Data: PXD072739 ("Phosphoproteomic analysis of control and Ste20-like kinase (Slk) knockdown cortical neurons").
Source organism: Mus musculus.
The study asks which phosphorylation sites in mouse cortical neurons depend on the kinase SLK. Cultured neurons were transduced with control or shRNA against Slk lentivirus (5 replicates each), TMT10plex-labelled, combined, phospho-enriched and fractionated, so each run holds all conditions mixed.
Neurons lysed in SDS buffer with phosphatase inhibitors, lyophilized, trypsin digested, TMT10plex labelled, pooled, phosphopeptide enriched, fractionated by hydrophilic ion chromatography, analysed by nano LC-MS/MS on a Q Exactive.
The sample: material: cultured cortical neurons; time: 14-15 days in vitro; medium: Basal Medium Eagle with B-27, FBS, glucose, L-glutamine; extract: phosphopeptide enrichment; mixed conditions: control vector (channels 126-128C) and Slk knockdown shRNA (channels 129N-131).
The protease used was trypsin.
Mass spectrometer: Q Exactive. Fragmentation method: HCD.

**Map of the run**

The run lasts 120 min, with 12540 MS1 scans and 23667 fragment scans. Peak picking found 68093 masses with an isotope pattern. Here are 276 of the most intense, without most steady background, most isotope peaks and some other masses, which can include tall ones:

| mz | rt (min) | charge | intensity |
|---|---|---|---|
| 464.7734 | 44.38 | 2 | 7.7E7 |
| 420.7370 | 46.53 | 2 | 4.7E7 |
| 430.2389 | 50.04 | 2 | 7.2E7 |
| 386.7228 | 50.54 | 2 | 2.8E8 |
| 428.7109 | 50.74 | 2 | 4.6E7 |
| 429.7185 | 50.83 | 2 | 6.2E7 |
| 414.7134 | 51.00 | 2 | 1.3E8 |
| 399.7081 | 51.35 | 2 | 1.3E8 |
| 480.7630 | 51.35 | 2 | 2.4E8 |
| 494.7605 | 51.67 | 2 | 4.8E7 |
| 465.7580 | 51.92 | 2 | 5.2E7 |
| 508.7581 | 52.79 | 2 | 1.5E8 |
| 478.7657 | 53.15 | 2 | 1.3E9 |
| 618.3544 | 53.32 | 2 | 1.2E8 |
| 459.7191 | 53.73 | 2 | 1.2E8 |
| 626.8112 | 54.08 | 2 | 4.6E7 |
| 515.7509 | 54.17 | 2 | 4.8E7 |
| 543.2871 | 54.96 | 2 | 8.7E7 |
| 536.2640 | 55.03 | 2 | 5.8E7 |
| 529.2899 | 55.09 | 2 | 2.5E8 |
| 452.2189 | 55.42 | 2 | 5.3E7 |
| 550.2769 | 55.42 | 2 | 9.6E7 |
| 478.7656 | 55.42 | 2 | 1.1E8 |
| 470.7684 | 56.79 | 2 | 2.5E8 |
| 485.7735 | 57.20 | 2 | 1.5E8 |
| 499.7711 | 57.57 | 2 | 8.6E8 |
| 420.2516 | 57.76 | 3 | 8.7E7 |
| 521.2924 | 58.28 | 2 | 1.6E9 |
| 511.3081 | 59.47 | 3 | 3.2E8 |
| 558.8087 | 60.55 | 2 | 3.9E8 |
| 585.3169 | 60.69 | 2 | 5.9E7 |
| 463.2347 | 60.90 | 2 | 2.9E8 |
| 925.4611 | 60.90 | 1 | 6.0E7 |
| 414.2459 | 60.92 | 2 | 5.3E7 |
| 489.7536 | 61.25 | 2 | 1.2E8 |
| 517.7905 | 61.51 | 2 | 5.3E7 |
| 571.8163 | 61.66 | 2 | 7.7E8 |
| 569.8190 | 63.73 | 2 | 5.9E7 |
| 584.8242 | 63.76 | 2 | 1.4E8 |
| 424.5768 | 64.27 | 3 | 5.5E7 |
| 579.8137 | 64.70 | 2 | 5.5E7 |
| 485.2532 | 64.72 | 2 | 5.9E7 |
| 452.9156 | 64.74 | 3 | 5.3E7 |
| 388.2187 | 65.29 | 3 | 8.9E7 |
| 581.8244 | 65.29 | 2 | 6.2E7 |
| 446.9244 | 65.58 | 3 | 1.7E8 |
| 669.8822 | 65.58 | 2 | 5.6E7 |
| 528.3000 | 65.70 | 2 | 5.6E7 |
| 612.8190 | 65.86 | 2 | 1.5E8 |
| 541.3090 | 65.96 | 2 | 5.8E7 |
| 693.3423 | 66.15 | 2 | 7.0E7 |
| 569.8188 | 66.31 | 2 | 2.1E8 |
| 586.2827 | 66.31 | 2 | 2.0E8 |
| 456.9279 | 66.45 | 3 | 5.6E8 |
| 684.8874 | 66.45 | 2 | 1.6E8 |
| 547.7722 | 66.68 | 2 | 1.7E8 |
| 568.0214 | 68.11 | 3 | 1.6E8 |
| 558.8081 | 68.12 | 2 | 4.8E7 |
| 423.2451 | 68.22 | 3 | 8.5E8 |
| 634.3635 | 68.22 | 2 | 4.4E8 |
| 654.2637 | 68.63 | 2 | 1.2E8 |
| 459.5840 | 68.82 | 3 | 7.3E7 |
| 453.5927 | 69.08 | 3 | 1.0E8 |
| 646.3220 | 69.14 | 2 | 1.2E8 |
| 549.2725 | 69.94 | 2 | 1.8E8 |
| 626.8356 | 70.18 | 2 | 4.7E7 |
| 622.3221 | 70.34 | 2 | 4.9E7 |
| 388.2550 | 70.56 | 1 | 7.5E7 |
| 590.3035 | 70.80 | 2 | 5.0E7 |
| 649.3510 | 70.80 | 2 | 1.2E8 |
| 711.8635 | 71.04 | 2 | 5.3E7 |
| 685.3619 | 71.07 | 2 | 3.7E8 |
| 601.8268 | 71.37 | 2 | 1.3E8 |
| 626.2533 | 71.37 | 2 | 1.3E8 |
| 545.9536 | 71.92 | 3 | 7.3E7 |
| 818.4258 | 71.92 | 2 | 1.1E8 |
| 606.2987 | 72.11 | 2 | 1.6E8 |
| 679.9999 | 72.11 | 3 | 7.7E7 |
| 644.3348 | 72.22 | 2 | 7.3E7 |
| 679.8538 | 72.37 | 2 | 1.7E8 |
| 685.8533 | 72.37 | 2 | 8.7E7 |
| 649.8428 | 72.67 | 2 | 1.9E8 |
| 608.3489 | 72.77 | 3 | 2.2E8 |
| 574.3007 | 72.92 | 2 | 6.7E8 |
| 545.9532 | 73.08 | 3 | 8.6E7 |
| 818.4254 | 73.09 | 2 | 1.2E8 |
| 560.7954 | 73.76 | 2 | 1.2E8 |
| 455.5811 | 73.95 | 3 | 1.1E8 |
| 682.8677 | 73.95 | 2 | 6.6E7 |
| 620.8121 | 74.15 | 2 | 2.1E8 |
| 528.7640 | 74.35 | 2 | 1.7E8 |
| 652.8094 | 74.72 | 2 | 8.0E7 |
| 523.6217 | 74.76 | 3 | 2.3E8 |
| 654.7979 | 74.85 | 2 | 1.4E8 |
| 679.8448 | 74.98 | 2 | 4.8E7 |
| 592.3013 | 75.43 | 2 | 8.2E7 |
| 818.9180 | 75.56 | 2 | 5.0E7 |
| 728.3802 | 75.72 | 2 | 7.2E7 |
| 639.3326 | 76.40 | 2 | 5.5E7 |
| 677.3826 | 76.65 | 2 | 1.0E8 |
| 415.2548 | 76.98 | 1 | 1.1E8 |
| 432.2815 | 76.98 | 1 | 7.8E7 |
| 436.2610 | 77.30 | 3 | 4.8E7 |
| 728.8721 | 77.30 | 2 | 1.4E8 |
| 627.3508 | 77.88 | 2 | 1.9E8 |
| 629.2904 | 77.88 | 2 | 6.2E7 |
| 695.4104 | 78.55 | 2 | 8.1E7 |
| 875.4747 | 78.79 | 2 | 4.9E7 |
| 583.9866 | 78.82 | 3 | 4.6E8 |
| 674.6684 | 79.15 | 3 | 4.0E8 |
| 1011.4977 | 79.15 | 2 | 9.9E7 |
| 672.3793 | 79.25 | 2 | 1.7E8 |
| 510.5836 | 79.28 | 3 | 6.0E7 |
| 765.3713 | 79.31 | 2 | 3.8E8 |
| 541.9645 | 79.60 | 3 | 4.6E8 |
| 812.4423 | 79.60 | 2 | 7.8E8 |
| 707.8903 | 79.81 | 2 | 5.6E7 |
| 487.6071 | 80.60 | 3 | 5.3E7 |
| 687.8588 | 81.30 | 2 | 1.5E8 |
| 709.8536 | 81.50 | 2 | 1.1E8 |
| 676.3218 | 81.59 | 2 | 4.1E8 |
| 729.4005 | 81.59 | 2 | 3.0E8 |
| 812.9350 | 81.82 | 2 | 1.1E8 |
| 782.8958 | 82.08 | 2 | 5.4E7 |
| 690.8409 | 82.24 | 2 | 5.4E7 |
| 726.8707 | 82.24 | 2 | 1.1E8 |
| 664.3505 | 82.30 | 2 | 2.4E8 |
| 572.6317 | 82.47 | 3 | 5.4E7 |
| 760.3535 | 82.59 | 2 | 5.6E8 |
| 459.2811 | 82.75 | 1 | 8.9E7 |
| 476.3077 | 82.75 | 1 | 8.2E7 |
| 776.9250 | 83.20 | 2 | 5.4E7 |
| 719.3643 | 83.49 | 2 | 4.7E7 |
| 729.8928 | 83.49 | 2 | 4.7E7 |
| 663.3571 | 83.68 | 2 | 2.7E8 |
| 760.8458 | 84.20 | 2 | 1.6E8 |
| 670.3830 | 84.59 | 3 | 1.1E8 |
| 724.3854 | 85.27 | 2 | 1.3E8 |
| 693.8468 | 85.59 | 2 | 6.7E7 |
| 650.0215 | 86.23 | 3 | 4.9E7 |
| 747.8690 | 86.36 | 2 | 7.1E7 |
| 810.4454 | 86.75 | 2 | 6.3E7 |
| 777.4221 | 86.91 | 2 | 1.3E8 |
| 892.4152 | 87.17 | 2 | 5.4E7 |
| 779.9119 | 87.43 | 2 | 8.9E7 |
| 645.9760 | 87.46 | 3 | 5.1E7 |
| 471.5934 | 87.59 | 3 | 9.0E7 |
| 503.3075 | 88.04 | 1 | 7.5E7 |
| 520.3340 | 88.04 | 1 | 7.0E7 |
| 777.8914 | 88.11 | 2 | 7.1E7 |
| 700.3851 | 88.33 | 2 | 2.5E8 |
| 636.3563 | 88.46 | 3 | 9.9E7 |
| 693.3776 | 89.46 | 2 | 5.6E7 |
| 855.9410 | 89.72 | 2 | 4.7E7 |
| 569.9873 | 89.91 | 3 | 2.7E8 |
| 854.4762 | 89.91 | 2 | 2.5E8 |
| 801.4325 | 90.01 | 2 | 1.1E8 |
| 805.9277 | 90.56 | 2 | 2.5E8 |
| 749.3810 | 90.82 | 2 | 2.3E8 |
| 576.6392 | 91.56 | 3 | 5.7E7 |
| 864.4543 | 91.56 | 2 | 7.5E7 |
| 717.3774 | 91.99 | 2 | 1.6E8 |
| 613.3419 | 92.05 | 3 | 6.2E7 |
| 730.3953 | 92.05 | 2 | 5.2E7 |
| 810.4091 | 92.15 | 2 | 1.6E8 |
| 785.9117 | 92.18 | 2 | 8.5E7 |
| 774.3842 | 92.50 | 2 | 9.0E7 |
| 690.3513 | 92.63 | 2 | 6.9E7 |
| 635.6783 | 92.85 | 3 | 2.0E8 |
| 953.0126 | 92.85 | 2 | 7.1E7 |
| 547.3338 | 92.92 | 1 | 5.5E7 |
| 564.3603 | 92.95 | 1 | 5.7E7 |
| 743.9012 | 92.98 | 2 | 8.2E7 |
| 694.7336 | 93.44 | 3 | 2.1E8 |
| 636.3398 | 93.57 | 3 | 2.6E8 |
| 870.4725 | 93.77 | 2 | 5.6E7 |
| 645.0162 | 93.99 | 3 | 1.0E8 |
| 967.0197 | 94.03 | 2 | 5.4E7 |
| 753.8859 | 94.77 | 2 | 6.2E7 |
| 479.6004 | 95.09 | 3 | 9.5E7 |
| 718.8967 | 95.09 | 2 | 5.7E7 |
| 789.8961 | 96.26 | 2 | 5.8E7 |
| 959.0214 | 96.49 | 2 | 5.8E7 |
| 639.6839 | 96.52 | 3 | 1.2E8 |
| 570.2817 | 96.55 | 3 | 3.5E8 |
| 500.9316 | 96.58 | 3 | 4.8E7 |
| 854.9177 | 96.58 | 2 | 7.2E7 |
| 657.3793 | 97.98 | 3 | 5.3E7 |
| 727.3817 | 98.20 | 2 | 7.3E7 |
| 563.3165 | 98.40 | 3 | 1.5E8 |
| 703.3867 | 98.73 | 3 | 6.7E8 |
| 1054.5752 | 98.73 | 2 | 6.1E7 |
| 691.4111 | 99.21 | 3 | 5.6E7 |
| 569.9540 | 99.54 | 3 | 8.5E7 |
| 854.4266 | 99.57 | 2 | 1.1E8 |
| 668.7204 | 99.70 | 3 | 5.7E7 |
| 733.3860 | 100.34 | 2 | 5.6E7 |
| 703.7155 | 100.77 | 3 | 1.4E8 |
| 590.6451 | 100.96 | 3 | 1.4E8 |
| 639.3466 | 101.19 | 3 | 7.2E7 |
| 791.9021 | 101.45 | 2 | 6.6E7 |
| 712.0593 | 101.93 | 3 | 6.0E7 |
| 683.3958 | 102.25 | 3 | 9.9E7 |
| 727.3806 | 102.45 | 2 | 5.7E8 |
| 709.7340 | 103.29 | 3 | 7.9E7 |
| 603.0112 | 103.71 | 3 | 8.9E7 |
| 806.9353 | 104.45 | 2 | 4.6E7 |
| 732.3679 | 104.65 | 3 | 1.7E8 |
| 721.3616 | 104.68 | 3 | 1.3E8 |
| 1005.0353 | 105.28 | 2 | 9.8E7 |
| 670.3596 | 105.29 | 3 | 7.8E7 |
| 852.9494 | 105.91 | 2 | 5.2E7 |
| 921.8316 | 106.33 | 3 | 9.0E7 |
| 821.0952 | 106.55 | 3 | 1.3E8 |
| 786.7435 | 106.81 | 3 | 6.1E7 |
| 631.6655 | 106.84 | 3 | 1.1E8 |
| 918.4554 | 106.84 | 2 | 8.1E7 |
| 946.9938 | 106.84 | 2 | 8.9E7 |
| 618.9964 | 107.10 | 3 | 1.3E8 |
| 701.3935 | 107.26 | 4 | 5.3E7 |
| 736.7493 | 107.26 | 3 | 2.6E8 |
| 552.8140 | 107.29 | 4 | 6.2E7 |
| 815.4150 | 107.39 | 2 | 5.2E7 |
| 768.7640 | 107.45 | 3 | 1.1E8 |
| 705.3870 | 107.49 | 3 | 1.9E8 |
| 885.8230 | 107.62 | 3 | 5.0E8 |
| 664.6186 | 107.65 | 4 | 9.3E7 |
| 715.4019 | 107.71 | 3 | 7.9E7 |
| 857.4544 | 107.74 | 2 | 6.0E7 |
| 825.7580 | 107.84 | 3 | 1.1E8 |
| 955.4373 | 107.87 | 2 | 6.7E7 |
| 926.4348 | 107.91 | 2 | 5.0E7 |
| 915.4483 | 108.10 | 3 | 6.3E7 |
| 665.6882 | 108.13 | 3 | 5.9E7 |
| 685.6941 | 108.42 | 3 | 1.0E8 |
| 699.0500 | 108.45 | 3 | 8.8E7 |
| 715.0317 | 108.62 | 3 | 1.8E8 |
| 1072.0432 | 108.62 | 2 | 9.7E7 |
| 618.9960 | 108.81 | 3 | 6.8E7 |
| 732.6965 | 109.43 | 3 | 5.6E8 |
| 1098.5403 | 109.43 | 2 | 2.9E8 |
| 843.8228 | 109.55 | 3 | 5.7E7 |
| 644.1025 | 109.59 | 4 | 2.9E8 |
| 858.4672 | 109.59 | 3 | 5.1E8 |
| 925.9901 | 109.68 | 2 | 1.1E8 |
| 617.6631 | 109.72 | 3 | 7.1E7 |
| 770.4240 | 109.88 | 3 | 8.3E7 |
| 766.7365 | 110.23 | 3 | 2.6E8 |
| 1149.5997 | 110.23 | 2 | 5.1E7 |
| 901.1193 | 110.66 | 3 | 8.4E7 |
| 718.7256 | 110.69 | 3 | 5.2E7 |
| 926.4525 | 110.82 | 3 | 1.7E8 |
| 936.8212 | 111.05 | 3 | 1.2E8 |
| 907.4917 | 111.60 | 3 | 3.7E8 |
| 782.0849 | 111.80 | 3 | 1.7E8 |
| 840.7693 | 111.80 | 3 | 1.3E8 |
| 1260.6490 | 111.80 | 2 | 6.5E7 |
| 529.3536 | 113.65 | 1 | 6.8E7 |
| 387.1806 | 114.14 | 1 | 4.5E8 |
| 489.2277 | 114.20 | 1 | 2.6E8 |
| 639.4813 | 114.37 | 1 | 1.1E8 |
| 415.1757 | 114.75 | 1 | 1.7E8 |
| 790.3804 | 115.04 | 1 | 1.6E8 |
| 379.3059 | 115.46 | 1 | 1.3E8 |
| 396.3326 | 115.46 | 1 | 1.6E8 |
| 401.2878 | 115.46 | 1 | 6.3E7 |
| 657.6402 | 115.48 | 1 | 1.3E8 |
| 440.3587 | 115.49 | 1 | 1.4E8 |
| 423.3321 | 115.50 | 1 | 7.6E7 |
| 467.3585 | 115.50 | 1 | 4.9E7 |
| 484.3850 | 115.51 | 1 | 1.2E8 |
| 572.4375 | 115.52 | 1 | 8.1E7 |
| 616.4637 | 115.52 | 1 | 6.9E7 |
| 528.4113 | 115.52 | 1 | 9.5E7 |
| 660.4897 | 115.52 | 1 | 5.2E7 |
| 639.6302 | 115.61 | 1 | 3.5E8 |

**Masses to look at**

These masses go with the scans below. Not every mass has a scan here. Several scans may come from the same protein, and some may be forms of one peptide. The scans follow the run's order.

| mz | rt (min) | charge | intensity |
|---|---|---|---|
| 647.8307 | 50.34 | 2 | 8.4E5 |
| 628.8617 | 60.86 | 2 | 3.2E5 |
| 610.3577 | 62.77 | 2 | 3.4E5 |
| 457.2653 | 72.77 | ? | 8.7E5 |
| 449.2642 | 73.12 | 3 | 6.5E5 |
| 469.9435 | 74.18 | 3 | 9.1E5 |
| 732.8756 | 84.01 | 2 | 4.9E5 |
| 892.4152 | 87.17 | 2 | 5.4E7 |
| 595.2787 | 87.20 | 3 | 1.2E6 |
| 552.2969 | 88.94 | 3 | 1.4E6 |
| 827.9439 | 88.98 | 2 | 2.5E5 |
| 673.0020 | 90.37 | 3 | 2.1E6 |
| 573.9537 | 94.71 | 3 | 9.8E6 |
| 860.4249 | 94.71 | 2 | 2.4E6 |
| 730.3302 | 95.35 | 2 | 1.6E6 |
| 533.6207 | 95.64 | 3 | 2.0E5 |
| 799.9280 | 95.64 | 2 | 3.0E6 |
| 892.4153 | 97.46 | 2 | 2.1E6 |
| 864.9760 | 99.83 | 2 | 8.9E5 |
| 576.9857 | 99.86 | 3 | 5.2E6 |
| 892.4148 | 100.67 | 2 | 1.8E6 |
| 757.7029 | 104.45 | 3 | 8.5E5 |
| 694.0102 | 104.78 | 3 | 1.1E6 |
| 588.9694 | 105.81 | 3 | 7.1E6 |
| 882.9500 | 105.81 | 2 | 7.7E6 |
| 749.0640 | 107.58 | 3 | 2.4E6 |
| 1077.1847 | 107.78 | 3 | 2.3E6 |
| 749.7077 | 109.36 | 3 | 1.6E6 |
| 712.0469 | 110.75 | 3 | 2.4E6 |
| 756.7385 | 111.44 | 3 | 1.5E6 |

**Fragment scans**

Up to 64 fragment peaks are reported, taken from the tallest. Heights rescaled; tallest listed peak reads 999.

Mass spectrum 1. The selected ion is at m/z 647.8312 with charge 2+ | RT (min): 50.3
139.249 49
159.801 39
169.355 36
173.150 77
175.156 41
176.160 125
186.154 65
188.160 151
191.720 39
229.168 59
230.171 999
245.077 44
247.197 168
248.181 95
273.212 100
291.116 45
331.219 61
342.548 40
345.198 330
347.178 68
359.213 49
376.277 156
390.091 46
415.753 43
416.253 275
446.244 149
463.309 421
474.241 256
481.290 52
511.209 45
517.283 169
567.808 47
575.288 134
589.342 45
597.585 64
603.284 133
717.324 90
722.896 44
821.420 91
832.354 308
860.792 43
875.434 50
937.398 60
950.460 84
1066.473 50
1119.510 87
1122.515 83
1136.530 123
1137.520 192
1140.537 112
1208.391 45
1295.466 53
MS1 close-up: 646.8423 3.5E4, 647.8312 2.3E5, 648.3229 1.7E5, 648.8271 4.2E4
Peak assignments:
376.28 y1
463.31 y2
821.42 y5
950.46 y6
345.20 b1
474.24 b2
603.28 b3
717.32 b4
832.35 b5
446.24 a2
575.29 a3
230.17 cleaved tag
Candidate: (tmt)-DEENDSK(tmt)
Conf.: 99%

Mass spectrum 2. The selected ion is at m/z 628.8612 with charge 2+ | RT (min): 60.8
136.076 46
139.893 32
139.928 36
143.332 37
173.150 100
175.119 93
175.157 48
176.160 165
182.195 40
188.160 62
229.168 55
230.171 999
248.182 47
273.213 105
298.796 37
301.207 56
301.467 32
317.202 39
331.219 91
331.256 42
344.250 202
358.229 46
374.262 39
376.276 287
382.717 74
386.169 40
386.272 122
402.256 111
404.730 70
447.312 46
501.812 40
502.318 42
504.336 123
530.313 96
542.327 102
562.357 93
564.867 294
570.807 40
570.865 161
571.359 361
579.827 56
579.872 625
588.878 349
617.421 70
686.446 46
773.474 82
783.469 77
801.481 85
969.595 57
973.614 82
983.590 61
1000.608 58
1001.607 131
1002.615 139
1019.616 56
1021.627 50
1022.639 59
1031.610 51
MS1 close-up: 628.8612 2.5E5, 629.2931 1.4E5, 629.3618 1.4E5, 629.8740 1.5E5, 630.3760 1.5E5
Peak assignments:
376.28 y1
447.31 y2
504.34 y3
617.42 y4
386.27 b1
686.45 y5-18
773.47 y6-98
542.33 b3-98
783.47 b6-98
579.87 prec-98(2+)
230.17 cleaved tag
Candidate: (tmt)-RS(ph)SIGAK(tmt)
Conf.: 60%
Close rivals: (tmt)-RSS(ph)LGAK(tmt), probability 30%; (tmt)-RS(ph)SLGAK(tmt), probability 10%

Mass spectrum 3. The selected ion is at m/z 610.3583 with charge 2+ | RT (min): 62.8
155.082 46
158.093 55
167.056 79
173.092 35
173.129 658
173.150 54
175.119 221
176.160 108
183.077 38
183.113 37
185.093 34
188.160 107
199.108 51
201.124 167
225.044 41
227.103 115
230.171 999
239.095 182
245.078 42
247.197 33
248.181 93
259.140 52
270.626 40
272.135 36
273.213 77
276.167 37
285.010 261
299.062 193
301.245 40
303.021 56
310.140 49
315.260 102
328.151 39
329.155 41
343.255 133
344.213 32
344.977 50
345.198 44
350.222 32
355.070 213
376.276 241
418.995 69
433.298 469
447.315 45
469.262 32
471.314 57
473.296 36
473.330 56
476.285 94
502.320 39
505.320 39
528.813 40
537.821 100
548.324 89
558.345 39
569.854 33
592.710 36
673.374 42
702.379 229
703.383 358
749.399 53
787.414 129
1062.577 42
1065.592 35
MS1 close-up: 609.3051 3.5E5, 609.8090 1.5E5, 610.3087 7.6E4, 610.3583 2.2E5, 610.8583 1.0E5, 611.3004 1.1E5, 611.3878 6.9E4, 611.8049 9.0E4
Peak assignments:
376.28 y1
433.30 y2
548.32 y3
749.40 y5
343.26 b1
471.31 b2
558.35 b3
787.41 b5
315.26 a1
230.17 cleaved tag
Candidate: (tmt)-IQSNDGK(tmt)
Conf.: 85%

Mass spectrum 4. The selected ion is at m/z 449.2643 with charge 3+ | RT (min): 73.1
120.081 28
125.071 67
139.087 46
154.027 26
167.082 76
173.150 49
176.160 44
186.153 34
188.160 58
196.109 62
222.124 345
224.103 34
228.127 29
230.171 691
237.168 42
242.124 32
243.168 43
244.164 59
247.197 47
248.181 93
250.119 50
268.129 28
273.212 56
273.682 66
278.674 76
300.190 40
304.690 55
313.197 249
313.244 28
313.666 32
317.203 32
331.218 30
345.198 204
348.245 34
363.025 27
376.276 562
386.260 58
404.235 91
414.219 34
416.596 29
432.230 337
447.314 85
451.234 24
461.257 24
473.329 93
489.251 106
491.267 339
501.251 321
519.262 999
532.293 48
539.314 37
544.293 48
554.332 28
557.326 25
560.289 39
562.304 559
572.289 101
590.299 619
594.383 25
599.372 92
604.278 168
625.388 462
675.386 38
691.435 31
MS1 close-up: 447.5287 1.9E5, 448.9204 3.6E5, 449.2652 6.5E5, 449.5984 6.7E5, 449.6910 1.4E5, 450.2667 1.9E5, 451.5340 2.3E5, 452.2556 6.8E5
Peak assignments:
376.28 y1
473.33 y2
237.17 y2(2+)
345.20 b1
432.23 b2
519.26 b3
414.22 b2-18
501.25 b3-18
317.20 a1
404.24 a2
491.27 a3
230.17 cleaved tag
Candidate: (tmt)-DSSPGSLPK(tmt)
Conf.: 35%

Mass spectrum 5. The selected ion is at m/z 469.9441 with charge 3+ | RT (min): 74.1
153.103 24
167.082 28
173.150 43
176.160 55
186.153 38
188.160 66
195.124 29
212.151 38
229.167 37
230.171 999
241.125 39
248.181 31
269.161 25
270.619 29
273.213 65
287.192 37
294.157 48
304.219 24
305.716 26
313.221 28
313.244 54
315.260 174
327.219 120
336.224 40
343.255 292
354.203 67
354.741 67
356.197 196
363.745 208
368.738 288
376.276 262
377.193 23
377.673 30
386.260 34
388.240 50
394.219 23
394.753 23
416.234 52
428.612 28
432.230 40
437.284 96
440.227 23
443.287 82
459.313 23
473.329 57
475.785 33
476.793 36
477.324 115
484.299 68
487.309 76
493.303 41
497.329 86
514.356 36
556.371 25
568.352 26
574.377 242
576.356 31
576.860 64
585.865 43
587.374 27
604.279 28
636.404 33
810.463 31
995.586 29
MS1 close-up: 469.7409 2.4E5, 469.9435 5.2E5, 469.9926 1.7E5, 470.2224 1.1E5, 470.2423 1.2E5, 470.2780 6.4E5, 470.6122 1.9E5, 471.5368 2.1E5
Peak assignments:
376.28 y1
477.32 y2
574.38 y3
343.26 b1
497.33 b3
327.22 b4(2+)
459.31 y2-18
556.37 y3-18
484.30 y7-98(2+)
636.40 b4-17
368.74 b5-98(2+)
315.26 a1
437.28 prec-98(3+)
230.17 cleaved tag
Candidate: (tmt)-LPGRT(ph)PTK(tmt)
Conf.: 95%

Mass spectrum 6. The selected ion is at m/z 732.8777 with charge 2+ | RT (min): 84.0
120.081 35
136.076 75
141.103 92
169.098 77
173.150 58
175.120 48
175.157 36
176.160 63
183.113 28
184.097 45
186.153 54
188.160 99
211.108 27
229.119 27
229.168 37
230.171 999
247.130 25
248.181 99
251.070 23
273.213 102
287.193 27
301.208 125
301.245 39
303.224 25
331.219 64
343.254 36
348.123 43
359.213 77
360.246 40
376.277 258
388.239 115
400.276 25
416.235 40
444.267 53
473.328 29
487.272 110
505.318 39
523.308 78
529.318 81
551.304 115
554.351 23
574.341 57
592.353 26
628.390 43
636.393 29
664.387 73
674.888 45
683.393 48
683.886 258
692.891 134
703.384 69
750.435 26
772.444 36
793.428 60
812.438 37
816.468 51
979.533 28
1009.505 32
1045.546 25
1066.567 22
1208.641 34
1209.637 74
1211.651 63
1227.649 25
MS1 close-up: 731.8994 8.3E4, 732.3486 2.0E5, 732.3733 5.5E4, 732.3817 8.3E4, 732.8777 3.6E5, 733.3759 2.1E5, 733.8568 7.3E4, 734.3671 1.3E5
Peak assignments:
376.28 y1
505.32 y2
301.21 b1
388.24 b2
551.30 b3
664.39 b4
793.43 b5
574.34 y3-98
703.38 y4-98
816.47 y5-98
979.53 y6-98
1066.57 y7-98
273.21 a1
360.25 a2
523.31 a3
636.39 a4
683.89 prec-98(2+)
136.08 Imm-Y
230.17 cleaved tag
Candidate: (tmt)-ASYLES(ph)EK(tmt)
Conf.: 99%

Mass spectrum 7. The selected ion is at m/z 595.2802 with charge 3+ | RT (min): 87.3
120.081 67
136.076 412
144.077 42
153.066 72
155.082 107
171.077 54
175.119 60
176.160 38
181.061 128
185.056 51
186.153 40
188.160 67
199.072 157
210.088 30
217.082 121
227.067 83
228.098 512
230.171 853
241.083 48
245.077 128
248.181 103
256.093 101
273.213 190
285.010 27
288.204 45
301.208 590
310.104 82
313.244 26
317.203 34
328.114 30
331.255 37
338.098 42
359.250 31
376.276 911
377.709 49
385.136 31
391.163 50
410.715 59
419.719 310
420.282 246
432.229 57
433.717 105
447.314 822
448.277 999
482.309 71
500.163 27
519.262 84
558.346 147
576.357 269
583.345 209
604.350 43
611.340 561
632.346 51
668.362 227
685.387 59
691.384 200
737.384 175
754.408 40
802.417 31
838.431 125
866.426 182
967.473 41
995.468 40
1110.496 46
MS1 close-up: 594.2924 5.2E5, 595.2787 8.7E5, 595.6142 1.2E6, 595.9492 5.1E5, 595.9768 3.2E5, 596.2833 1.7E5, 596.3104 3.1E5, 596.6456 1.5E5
Peak assignments:
376.28 y1
447.31 y2
576.36 y3
691.38 y4
410.72 y5(2+)
301.21 b1
448.28 b2
611.34 b3
668.36 b4
359.25 y1-17
558.35 y3-18
802.42 y5-18
737.38 b5-98
866.43 b6-98
995.47 b7-98
1110.50 b8-98
273.21 a1
420.28 a2
583.35 a3
217.08 int(ED-28)
227.07 int(ED-18)
245.08 int(ED)
120.08 Imm-F
136.08 Imm-Y
230.17 cleaved tag
Candidate: (tmt)-AFYGS(ph)EEDEAK(tmt)
Conf.: 99%

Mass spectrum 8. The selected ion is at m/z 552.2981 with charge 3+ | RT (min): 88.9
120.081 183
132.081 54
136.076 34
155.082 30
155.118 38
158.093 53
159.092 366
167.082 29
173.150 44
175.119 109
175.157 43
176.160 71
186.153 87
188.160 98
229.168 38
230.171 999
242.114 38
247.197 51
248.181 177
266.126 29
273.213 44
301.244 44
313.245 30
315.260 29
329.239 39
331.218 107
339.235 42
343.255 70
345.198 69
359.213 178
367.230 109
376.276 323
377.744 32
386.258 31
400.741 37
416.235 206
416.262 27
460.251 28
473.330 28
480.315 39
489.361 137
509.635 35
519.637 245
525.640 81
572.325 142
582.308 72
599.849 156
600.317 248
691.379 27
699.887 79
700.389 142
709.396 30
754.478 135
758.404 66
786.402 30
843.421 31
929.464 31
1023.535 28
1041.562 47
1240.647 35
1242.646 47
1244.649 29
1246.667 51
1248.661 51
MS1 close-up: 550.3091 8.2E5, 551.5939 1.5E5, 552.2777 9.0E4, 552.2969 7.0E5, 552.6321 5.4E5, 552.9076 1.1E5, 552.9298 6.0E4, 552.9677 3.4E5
Peak assignments:
376.28 y1
489.36 y2
359.21 b1
416.24 b2
600.32 b4
786.40 b5
843.42 b6
386.26 y5-98(2+)
599.85 y9-98(2+)
582.31 b4-18
331.22 a1
572.33 a4
758.40 a5
519.64 prec-98(3+)
242.11 int(GPS)
159.09 Imm-W
230.17 cleaved tag
Candidate: (tmt)-EGPSWGS(ph)RLK(tmt)
Conf.: 85%

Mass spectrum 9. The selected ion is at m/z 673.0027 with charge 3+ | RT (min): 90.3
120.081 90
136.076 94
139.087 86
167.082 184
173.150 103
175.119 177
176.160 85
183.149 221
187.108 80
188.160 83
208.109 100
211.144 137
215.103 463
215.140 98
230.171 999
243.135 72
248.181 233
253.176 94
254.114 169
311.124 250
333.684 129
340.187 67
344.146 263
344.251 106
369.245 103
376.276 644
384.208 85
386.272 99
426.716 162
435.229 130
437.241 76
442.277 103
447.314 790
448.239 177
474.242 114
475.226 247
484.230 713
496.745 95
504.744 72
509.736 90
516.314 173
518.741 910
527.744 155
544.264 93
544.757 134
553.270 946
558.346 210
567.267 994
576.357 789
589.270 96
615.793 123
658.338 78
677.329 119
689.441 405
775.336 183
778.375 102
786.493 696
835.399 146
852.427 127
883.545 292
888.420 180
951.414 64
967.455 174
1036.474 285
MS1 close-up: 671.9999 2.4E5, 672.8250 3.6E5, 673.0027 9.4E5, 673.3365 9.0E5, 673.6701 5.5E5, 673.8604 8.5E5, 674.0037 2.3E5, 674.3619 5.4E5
Peak assignments:
376.28 y1
447.31 y2
576.36 y3
689.44 y4
786.49 y5
883.55 y6
442.28 y6(2+)
386.27 b1
558.35 y3-18
516.31 b2-17
475.23 b6-17(2+)
340.19 int(PLE)
437.24 int(PPLE)
120.08 Imm-F
230.17 cleaved tag
Candidate: (tmt)-RFC(cam)TGDS(ph)PPLEAK(tmt) as its M+1 isotope
Conf.: 80%

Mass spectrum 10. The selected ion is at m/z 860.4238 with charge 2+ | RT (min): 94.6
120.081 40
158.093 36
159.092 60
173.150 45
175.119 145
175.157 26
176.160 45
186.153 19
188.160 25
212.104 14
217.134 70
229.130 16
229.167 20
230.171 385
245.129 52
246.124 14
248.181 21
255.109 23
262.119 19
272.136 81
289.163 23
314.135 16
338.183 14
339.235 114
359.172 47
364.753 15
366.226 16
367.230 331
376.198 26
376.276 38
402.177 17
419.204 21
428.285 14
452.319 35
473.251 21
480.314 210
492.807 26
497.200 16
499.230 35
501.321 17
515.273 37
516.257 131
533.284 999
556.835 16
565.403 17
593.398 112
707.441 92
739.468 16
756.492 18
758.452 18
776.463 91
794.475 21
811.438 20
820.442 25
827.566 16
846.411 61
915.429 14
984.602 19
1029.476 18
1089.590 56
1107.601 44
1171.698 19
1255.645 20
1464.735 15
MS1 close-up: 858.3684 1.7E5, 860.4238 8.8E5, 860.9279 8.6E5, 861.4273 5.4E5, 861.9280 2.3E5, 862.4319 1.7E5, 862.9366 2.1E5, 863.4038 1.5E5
Peak assignments:
175.12 y1
289.16 y2
533.28 y4
846.41 y7
367.23 b1
480.31 b2
593.40 b3
707.44 b4
158.09 y1-17
272.14 y2-17
419.20 y3-17
515.27 y4-18
516.26 y4-17
915.43 y8-98
1029.48 y9-98
1255.65 y11-98
776.46 b5-98
1089.59 b8-98
339.24 a1
452.32 a2
565.40 a3
811.44 prec-98(2+)
217.13 int(PF-28)
245.13 int(PF)
262.12 int(FN)
314.14 int(PTD)
359.17 int(PFN)
120.08 Imm-F
230.17 cleaved tag
Candidate: (tmt)-HLLNS(ph)PTDPFNR
Conf.: 95%

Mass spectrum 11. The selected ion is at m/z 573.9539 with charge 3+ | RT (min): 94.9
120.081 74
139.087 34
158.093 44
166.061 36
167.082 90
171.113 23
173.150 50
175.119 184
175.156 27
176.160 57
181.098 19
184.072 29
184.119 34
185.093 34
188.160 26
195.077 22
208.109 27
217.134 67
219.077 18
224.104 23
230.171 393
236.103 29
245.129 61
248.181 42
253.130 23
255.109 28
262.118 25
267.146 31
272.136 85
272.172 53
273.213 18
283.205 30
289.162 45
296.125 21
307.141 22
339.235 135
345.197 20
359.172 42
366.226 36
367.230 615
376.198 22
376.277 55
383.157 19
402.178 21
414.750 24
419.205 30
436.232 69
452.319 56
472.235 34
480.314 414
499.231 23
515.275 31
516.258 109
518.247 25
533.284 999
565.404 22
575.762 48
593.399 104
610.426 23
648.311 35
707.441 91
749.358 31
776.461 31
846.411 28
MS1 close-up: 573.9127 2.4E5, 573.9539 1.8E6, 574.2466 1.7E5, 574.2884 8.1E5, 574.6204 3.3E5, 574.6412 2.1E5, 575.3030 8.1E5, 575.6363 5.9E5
Same neutral mass as scan 10, at another charge and at about the same time. The peaks in common include scan 10's b1, b2, b3, b4, y1, y2, y4 and y7.
Peak assignments:
175.12 y1
289.16 y2
436.23 y3
533.28 y4
267.15 y4(2+)
648.31 y5
749.36 y6
846.41 y7
367.23 b1
184.12 b1(2+)
480.31 b2
593.40 b3
707.44 b4
158.09 y1-17
272.14 y2-17
419.21 y3-17
515.28 y4-18
516.26 y4-17
776.46 b5-98
339.24 a1
452.32 a2
565.40 a3
217.13 int(PF-28)
245.13 int(PF)
262.12 int(FN)
359.17 int(PFN)
120.08 Imm-F
230.17 cleaved tag
Candidate: (tmt)-HLLNS(ph)PTDPFNR
Conf.: 99%

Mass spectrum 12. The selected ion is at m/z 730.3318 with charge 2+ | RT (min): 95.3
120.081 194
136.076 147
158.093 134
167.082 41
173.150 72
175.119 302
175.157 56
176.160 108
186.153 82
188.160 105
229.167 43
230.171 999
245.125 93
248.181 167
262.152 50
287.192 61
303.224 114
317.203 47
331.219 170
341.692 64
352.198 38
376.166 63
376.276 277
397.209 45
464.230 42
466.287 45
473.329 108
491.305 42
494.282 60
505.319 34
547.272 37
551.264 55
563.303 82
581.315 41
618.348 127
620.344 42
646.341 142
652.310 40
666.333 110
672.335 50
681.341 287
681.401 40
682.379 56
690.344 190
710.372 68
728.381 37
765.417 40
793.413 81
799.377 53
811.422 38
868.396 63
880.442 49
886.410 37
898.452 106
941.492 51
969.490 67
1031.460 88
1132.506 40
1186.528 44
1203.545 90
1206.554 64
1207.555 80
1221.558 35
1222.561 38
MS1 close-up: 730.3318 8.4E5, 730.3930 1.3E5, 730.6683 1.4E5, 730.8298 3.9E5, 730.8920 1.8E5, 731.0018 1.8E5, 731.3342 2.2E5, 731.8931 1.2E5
Peak assignments:
175.12 y1
262.15 y2
464.23 y4
551.26 y5
652.31 y6
799.38 y7
331.22 b1
494.28 b2
158.09 y1-17
245.13 y2-17
376.17 y3-17
868.40 y8-98
1031.46 y9-98
563.30 b3-98
710.37 b4-98
811.42 b5-98
898.45 b6-98
969.49 b7-98
303.22 a1
466.29 a2
681.34 prec-98(2+)
120.08 Imm-F
136.08 Imm-Y
230.17 cleaved tag
Candidate: (tmt)-TYS(ph)FTSAMSR
Conf.: 90%
Close rivals: (tmt)-TYSFT(ph)SAMSR, probability 5%
The fragments leave the site open.

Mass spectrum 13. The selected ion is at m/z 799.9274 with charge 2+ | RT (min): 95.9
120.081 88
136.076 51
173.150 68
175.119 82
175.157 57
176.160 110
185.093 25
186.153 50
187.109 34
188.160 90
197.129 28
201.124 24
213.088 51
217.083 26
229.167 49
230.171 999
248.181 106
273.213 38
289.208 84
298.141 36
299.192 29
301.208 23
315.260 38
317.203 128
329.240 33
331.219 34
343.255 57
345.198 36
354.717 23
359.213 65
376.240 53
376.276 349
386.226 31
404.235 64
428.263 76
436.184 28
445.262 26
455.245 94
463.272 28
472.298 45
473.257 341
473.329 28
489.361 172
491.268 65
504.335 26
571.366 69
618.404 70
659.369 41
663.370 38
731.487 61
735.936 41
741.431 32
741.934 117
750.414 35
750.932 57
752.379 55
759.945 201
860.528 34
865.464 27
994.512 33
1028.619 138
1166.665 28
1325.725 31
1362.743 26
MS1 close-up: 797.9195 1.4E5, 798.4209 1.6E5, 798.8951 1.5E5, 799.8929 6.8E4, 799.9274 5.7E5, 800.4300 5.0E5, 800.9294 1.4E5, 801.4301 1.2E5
Peak assignments:
376.28 y1
489.36 y2
618.40 y3
731.49 y4
860.53 y5
1028.62 y7
317.20 b1
404.24 b2
386.23 b2-18
473.26 b3-98
289.21 a1
376.24 a2
750.93 prec-98(2+)
298.14 int(PAE)
230.17 cleaved tag
Candidate: (tmt)-SSS(ph)PAELELK(tmt)
Conf.: 99%

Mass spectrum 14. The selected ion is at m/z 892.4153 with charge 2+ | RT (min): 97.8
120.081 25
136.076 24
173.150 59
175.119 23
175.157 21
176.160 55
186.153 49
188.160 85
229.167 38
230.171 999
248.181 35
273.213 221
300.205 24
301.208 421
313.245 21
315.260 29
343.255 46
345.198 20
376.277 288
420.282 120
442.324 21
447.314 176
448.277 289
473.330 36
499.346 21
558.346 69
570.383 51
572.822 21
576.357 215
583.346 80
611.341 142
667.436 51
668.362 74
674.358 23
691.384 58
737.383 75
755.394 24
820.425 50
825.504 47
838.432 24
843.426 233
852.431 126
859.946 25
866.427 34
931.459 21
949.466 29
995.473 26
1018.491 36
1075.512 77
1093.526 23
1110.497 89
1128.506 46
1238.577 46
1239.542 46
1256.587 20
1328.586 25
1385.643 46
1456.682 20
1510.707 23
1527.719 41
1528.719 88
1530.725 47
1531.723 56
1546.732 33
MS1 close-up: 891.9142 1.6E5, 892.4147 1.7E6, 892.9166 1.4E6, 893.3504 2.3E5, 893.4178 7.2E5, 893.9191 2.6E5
Same neutral mass as scan 7, in a different charge state, but 11 min later. The peaks in common include scan 7's b1, b2, b3, b4, y1, y2, y3 and y4.
Peak assignments:
376.28 y1
447.31 y2
576.36 y3
691.38 y4
820.43 y5
949.47 y6
301.21 b1
448.28 b2
611.34 b3
668.36 b4
558.35 y3-18
674.36 y4-17
931.46 y6-18
1018.49 y7-98
1075.51 y8-98
1238.58 y9-98
1385.64 y10-98
737.38 b5-98
866.43 b6-98
995.47 b7-98
1110.50 b8-98
1239.54 b9-98
273.21 a1
420.28 a2
583.35 a3
843.43 prec-98(2+)
120.08 Imm-F
136.08 Imm-Y
230.17 cleaved tag
Candidate: (tmt)-AFYGS(ph)EEDEAK(tmt)
Conf.: 99%

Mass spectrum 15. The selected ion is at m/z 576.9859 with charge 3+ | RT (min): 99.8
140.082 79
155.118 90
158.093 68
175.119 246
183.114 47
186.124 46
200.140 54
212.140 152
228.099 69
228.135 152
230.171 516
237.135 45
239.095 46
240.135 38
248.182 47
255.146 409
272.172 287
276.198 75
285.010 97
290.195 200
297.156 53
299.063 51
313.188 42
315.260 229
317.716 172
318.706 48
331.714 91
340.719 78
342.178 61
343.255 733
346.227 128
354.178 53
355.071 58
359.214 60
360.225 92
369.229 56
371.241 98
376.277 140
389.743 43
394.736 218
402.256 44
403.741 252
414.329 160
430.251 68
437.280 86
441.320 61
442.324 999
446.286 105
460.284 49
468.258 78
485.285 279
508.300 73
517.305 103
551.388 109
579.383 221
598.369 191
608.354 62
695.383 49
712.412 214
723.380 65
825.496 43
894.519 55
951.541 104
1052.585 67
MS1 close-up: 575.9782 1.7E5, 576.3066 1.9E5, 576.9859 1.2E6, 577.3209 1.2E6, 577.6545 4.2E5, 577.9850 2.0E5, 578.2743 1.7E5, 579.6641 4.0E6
Peak assignments:
175.12 y1
272.17 y2
371.24 y3
186.12 y3(2+)
485.29 y4
598.37 y5
712.41 y6
825.50 y7
343.26 b1
442.32 b2
579.38 b3
290.20 b3(2+)
340.72 b4(2+)
369.23 b5(2+)
158.09 y1-17
255.15 y2-17
468.26 y4-17
695.38 y6-17
894.52 y8-98
951.54 y9-98
1052.59 y10-98
331.71 b4-18(2+)
360.23 b5-18(2+)
403.74 b6-98(2+)
460.28 b7-98(2+)
517.31 b8-98(2+)
315.26 a1
414.33 a2
551.39 a3
200.14 int(LN-28)
228.14 int(LN)
237.14 int(VH)
342.18 int(NIN)
230.17 cleaved tag
Candidate: (tmt)-LVHTGS(ph)LNINVPR
Conf.: 95%

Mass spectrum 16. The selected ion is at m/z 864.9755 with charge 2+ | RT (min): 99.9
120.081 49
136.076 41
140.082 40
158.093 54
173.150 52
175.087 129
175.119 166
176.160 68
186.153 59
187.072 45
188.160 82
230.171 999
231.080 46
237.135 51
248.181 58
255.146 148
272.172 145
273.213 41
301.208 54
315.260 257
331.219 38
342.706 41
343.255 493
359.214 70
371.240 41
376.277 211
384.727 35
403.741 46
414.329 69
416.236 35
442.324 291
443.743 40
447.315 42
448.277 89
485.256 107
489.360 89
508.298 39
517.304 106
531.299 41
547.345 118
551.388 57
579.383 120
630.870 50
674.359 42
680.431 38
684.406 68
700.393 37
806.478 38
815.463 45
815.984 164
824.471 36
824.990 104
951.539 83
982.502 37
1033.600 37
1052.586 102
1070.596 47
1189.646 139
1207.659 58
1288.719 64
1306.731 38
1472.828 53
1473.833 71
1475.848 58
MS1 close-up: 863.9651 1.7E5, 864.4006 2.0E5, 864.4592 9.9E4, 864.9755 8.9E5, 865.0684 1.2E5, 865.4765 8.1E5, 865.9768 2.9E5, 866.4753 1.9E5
The same neutral mass as scan 15, at another charge and at about the same time. Recurring here: that scan's b1, b2, b3, y1, y2 and y3.
Peak assignments:
175.12 y1
272.17 y2
371.24 y3
343.26 b1
442.32 b2
579.38 b3
680.43 b4
158.09 y1-17
255.15 y2-17
951.54 y9-98
1052.59 y10-98
1189.65 y11-98
1288.72 y12-98
806.48 b6-98
403.74 b6-98(2+)
1033.60 b8-98
517.30 b8-98(2+)
630.87 b10-98(2+)
315.26 a1
414.33 a2
551.39 a3
815.98 prec-98(2+)
237.14 int(VH)
230.17 cleaved tag
Candidate: (tmt)-LVHTGS(ph)LNINVPR
Conf.: 98%

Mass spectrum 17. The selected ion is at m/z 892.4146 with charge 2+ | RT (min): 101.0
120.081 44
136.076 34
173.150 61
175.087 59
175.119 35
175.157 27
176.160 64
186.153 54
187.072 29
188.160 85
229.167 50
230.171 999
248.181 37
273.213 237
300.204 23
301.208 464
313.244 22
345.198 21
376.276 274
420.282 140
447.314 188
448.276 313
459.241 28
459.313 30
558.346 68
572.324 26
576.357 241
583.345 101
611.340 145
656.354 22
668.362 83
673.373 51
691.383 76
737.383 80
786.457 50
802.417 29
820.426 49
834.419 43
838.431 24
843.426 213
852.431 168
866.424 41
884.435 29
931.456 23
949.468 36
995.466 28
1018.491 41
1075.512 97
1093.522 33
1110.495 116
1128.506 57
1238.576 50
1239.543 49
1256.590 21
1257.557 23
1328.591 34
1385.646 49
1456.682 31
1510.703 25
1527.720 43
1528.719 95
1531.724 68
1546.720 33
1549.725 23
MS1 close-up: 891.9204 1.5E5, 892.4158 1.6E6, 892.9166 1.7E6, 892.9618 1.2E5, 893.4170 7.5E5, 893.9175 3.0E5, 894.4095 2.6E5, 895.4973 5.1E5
The same precursor as scan 14, but 3 min later. Recurring here: that scan's b3, b4, y1, y2, y3, y4, y5 and y6.
Peak assignments:
376.28 y1
447.31 y2
576.36 y3
691.38 y4
820.43 y5
949.47 y6
301.21 b1
448.28 b2
611.34 b3
668.36 b4
558.35 y3-18
673.37 y4-18
802.42 y5-18
931.46 y6-18
1018.49 y7-98
1075.51 y8-98
1238.58 y9-98
1385.65 y10-98
737.38 b5-98
866.42 b6-98
995.47 b7-98
1110.50 b8-98
1239.54 b9-98
273.21 a1
420.28 a2
583.35 a3
843.43 prec-98(2+)
120.08 Imm-F
136.08 Imm-Y
230.17 cleaved tag
Candidate: (tmt)-AFYGS(ph)EEDEAK(tmt)
Conf.: 99%

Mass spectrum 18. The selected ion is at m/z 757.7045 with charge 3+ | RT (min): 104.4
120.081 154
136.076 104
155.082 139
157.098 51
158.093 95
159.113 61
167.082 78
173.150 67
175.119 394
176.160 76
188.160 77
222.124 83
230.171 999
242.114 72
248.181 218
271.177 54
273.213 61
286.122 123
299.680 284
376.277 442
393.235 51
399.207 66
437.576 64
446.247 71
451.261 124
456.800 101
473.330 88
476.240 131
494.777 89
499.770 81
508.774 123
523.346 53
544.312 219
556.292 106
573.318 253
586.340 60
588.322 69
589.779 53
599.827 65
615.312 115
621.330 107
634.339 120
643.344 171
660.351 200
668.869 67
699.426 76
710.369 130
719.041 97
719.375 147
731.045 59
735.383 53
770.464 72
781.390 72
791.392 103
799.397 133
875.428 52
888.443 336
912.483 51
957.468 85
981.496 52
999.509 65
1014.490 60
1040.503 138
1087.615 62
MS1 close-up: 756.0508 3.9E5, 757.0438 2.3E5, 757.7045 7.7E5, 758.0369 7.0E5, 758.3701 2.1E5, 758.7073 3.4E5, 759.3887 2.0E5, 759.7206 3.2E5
Peak assignments:
175.12 y1
573.32 y5
660.35 y6
791.39 y7
888.44 y8
476.24 b2
508.77 b7(2+)
158.09 y1-17
271.18 y2-17
556.29 y5-17
957.47 y9-98
615.31 b3-17
799.40 b5-17
912.48 b6-17
999.51 b7-17
499.77 b7-18(2+)
599.83 b9-18(2+)
643.34 b10-98(2+)
242.11 int(SPG)
286.12 int(PGM)
399.21 int(PGML)
230.17 cleaved tag
Candidate: (tmt)-MDRPSISVTS(ph)PMSPGMLR
Conf.: 65%
Close rivals: (tmt)-MDRPSISVT(ph)SPMSPGMLR, probability 15%; (tmt)-MDRPSIS(ph)VTSPMSPGMLR, probability 10%
The fragments leave the site open.

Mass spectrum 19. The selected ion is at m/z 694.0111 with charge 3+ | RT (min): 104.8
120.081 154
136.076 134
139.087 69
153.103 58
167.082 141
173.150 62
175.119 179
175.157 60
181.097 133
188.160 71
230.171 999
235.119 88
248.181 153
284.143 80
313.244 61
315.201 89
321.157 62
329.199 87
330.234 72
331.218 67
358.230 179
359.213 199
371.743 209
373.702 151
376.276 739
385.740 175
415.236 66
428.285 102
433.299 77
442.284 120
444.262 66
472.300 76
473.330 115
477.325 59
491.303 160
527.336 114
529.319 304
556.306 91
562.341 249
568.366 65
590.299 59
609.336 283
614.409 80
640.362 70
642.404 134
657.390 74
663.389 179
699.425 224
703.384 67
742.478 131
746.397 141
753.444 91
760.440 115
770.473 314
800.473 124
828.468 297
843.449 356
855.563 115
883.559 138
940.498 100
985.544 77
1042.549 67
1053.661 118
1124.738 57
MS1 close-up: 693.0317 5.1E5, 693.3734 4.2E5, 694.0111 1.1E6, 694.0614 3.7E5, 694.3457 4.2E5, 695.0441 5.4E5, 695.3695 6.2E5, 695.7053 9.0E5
Peak assignments:
175.12 y1
609.34 y5
746.40 y6
373.70 y6(2+)
843.45 y7
940.50 y8
359.21 b1
472.30 b2
529.32 b3
642.40 b4
699.43 b5
828.47 b6
321.16 y2-17
1042.55 b8-98
331.22 a1
614.41 a4
800.47 a6
136.08 Imm-Y
230.17 cleaved tag
Candidate: (tmt)-ELGLGEMT(ph)PPHGTLYR
Conf.: 99%

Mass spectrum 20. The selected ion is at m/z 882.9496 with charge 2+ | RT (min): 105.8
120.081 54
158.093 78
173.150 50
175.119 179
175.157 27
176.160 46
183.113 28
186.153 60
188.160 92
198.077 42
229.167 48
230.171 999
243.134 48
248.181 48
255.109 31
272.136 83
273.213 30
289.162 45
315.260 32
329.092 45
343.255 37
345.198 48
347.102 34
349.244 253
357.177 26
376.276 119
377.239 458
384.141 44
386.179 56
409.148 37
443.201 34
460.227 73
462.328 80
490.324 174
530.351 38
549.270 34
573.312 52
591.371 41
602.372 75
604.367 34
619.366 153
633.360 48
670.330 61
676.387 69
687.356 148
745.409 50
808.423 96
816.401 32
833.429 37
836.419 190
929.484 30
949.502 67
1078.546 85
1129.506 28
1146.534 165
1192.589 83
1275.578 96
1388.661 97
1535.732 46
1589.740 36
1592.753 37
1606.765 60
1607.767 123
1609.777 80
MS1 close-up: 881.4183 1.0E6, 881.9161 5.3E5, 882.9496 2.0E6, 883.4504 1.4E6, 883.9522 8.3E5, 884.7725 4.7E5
Peak assignments:
175.12 y1
289.16 y2
460.23 y4
573.31 y5
687.36 y6
816.40 y7
929.48 y8
1146.53 y10
1275.58 y11
1388.66 y12
377.24 b1
490.32 b2
619.37 b3
676.39 b4
836.42 b5
949.50 b6
1078.55 b7
1192.59 b8
158.09 y1-17
272.14 y2-17
386.18 y3-17
443.20 y4-17
670.33 y6-17
1129.51 y10-17
349.24 a1
462.33 a2
591.37 a3
808.42 a5
243.13 int(IE)
329.09 int(EGC(cam)-18)
347.10 int(EGC(cam))
357.18 int(LEN)
120.08 Imm-F
230.17 cleaved tag
Candidate: (tmt)-FIEGC(cam)LENLGNNR
Conf.: 99%

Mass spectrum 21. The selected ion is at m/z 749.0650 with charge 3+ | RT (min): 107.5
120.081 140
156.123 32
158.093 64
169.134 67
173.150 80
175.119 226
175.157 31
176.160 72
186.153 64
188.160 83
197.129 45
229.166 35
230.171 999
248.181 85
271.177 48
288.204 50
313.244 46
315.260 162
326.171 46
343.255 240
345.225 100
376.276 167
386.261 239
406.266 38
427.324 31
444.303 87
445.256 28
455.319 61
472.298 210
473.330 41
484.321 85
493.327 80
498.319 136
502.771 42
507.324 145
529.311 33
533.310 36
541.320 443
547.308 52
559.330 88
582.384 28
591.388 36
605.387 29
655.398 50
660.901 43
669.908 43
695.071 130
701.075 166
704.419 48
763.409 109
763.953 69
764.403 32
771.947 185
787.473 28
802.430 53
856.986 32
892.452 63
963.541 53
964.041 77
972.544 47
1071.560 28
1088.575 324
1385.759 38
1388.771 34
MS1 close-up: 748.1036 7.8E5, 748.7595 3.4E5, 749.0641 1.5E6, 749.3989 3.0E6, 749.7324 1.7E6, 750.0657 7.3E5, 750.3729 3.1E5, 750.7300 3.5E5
Peak assignments:
175.12 y1
288.20 y2
343.26 b1
472.30 b2
559.33 b3
507.32 b5(2+)
605.39 b7(2+)
669.91 b8(2+)
158.09 y1-17
271.18 y2-17
529.31 y5-64
541.32 b3-18
498.32 b5-18(2+)
660.90 b8-18(2+)
704.42 b9-98(2+)
856.99 b12-98(2+)
315.26 a1
444.30 a2
326.17 int(PVE)
120.08 Imm-F
230.17 cleaved tag
Candidate: (tmt)-LESPK(tmt)PVES(ph)FASM(ox)LR
Conf.: 80%
Close rivals: (tmt)-LES(ph)PK(tmt)PVESFASM(ox)LR, probability 15%
The fragments leave the site open.

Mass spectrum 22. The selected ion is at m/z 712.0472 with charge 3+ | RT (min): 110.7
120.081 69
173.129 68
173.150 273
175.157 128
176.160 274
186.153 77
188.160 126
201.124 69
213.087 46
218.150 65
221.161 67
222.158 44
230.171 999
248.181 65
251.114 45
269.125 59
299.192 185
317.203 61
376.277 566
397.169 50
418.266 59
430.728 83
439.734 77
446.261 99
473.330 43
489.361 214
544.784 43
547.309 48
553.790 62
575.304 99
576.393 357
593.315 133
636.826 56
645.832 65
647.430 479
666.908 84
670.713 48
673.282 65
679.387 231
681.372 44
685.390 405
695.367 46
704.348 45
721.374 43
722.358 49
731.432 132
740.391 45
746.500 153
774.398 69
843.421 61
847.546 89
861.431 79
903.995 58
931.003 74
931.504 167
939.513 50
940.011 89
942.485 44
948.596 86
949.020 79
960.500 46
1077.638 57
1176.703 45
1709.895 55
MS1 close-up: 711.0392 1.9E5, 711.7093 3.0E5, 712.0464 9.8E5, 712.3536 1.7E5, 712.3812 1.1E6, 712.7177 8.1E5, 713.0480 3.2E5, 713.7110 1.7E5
Peak assignments:
376.28 y1
489.36 y2
576.39 y3
647.43 y4
746.50 y5
847.55 y6
948.60 y7
1077.64 y8
1176.70 y9
666.91 y10(2+)
731.43 y11(2+)
397.17 b1
673.28 b3
446.26 b2-98
575.30 b3-98
704.35 b4-98
430.73 b5-98(2+)
544.78 b7-98(2+)
645.83 b9-98(2+)
695.37 b10-98(2+)
774.40 b12-98(2+)
679.39 prec-98(3+)
173.13 int(TV-28)
201.12 int(TV)
120.08 Imm-F
230.17 cleaved tag
Candidate: (tmt)-S(ph)FEERVETTVASLK(tmt)
Conf.: 99%

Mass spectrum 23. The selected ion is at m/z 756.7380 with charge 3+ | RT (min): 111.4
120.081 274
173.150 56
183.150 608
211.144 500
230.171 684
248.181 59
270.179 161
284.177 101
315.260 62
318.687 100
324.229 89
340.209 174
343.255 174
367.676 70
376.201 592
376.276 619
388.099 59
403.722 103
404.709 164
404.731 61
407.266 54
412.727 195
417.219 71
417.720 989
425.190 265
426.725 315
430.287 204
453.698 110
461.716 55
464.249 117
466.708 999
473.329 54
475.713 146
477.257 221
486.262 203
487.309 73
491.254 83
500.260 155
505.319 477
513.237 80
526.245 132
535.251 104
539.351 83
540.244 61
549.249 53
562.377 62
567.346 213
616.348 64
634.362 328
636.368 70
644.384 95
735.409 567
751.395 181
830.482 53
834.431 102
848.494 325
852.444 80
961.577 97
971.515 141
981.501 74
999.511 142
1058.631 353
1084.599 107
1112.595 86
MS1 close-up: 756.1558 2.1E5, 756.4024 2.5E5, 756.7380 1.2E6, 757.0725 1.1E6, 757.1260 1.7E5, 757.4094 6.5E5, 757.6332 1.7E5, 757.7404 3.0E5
Peak assignments:
376.28 y1
505.32 y2
634.36 y3
735.41 y4
848.49 y5
961.58 y6
1058.63 y7
343.26 b1
430.29 b2
567.35 b3
284.18 b3(2+)
367.68 b4(2+)
425.19 b5(2+)
475.71 b6(2+)
549.25 b7(2+)
487.31 y2-18
616.35 y3-18
830.48 y5-18
636.37 b4-98
318.69 b4-98(2+)
751.40 b5-98
376.20 b5-98(2+)
852.44 b6-98
426.73 b6-98(2+)
466.71 b6-18(2+)
999.51 b7-98
500.26 b7-98(2+)
540.24 b7-18(2+)
1112.60 b8-98
315.26 a1
539.35 a3
183.15 int(IP-28)
211.14 int(IP)
324.23 int(IPL)
120.08 Imm-F
230.17 cleaved tag
Candidate: (tmt)-LSHS(ph)DTFIPLLTEEK(tmt)
Conf.: 99%

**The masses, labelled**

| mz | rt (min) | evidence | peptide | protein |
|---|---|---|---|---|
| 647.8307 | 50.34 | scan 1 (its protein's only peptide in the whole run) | (tmt)-DEENDSK(tmt) | Dync1i2 (rests on one peptide) |
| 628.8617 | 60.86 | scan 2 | (tmt)-RS(ph)SIGAK(tmt) (site uncertain) | Rims2 (or a close relative) |
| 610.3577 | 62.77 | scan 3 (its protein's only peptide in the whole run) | (tmt)-IQSNDGK(tmt) | Golm2 (rests on one peptide) |
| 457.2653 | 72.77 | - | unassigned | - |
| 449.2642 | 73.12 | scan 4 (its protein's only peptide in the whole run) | (tmt)-DSSPGSLPK(tmt) (only a guess) | Ddx20, if the peptide is right (rests on one peptide) |
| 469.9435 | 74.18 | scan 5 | (tmt)-LPGRT(ph)PTK(tmt) | RIKEN cDNA B630019K06 gene (Q7TNS5) |
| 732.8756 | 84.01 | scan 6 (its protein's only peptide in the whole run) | (tmt)-ASYLES(ph)EK(tmt) | Islr2 (rests on one peptide) |
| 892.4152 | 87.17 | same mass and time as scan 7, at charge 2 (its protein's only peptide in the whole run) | (tmt)-AFYGS(ph)EEDEAK(tmt) | Ap3b2 (rests on one peptide) |
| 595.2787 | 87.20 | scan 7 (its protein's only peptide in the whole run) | (tmt)-AFYGS(ph)EEDEAK(tmt) | Ap3b2 (rests on one peptide) |
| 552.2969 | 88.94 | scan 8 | (tmt)-EGPSWGS(ph)RLK(tmt) | Kcnf1 |
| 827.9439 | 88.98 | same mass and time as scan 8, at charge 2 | (tmt)-EGPSWGS(ph)RLK(tmt) | Kcnf1 |
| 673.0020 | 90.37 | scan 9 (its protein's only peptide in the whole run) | (tmt)-RFC(cam)TGDS(ph)PPLEAK(tmt) as its M+1 isotope (uncertain) | Sowahc, if the peptide is right (rests on one peptide) |
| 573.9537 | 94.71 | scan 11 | (tmt)-HLLNS(ph)PTDPFNR | Ube4b |
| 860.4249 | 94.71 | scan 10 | (tmt)-HLLNS(ph)PTDPFNR | Ube4b |
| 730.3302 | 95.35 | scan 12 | (tmt)-TYS(ph)FTSAMSR (site uncertain) | Ralgapa2 |
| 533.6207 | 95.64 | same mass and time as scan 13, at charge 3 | (tmt)-SSS(ph)PAELELK(tmt) | Ralgapa2 |
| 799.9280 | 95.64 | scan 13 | (tmt)-SSS(ph)PAELELK(tmt) | Ralgapa2 |
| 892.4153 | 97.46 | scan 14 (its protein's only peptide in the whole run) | (tmt)-AFYGS(ph)EEDEAK(tmt) | Ap3b2 (rests on one peptide) |
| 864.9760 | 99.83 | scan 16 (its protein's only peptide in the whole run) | (tmt)-LVHTGS(ph)LNINVPR | Pde4a (rests on one peptide) |
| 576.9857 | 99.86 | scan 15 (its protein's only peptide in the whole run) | (tmt)-LVHTGS(ph)LNINVPR | Pde4a (rests on one peptide) |
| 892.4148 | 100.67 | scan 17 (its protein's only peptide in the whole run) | (tmt)-AFYGS(ph)EEDEAK(tmt) | Ap3b2 (rests on one peptide) |
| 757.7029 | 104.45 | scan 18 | (tmt)-MDRPSISVTS(ph)PMSPGMLR (site uncertain) | Rims2 |
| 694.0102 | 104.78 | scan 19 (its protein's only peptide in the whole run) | (tmt)-ELGLGEMT(ph)PPHGTLYR | Tenm4 (rests on one peptide) |
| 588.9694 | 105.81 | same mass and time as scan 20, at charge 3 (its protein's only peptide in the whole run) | (tmt)-FIEGC(cam)LENLGNNR | Usp34 (rests on one peptide) |
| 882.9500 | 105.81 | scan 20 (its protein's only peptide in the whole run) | (tmt)-FIEGC(cam)LENLGNNR | Usp34 (rests on one peptide) |
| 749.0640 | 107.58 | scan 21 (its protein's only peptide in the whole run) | (tmt)-LESPK(tmt)PVES(ph)FASM(ox)LR (site uncertain) | Mrps28 (rests on one peptide) |
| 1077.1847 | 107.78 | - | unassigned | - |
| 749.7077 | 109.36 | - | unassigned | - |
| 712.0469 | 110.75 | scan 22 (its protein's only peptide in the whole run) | (tmt)-S(ph)FEERVETTVASLK(tmt) | Tpd52l1 (rests on one peptide) |
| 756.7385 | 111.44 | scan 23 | (tmt)-LSHS(ph)DTFIPLLTEEK(tmt) | Kcnf1 |

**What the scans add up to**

- Scans 2 and 18: 2 peptides of Regulating synaptic membrane exocytosis protein 2 (Rims2, Q9EQZ7). These scans cover residues 791-808 and 1266-1272 of its 1530 residues. 1 of the peptides could also come from a close relative.
- Scans 8 and 23: 2 peptides of Voltage-gated potassium channel regulatory subunit KCNF1 (Kcnf1, Q7TSH7). These scans cover residues 459-483 of its 493 residues.
- Scans 12 and 13: 2 peptides of Ral GTPase-activating protein subunit alpha-2 (Ralgapa2, A3KGS3). These scans cover residues 484-493 and 818-827 of its 1872 residues.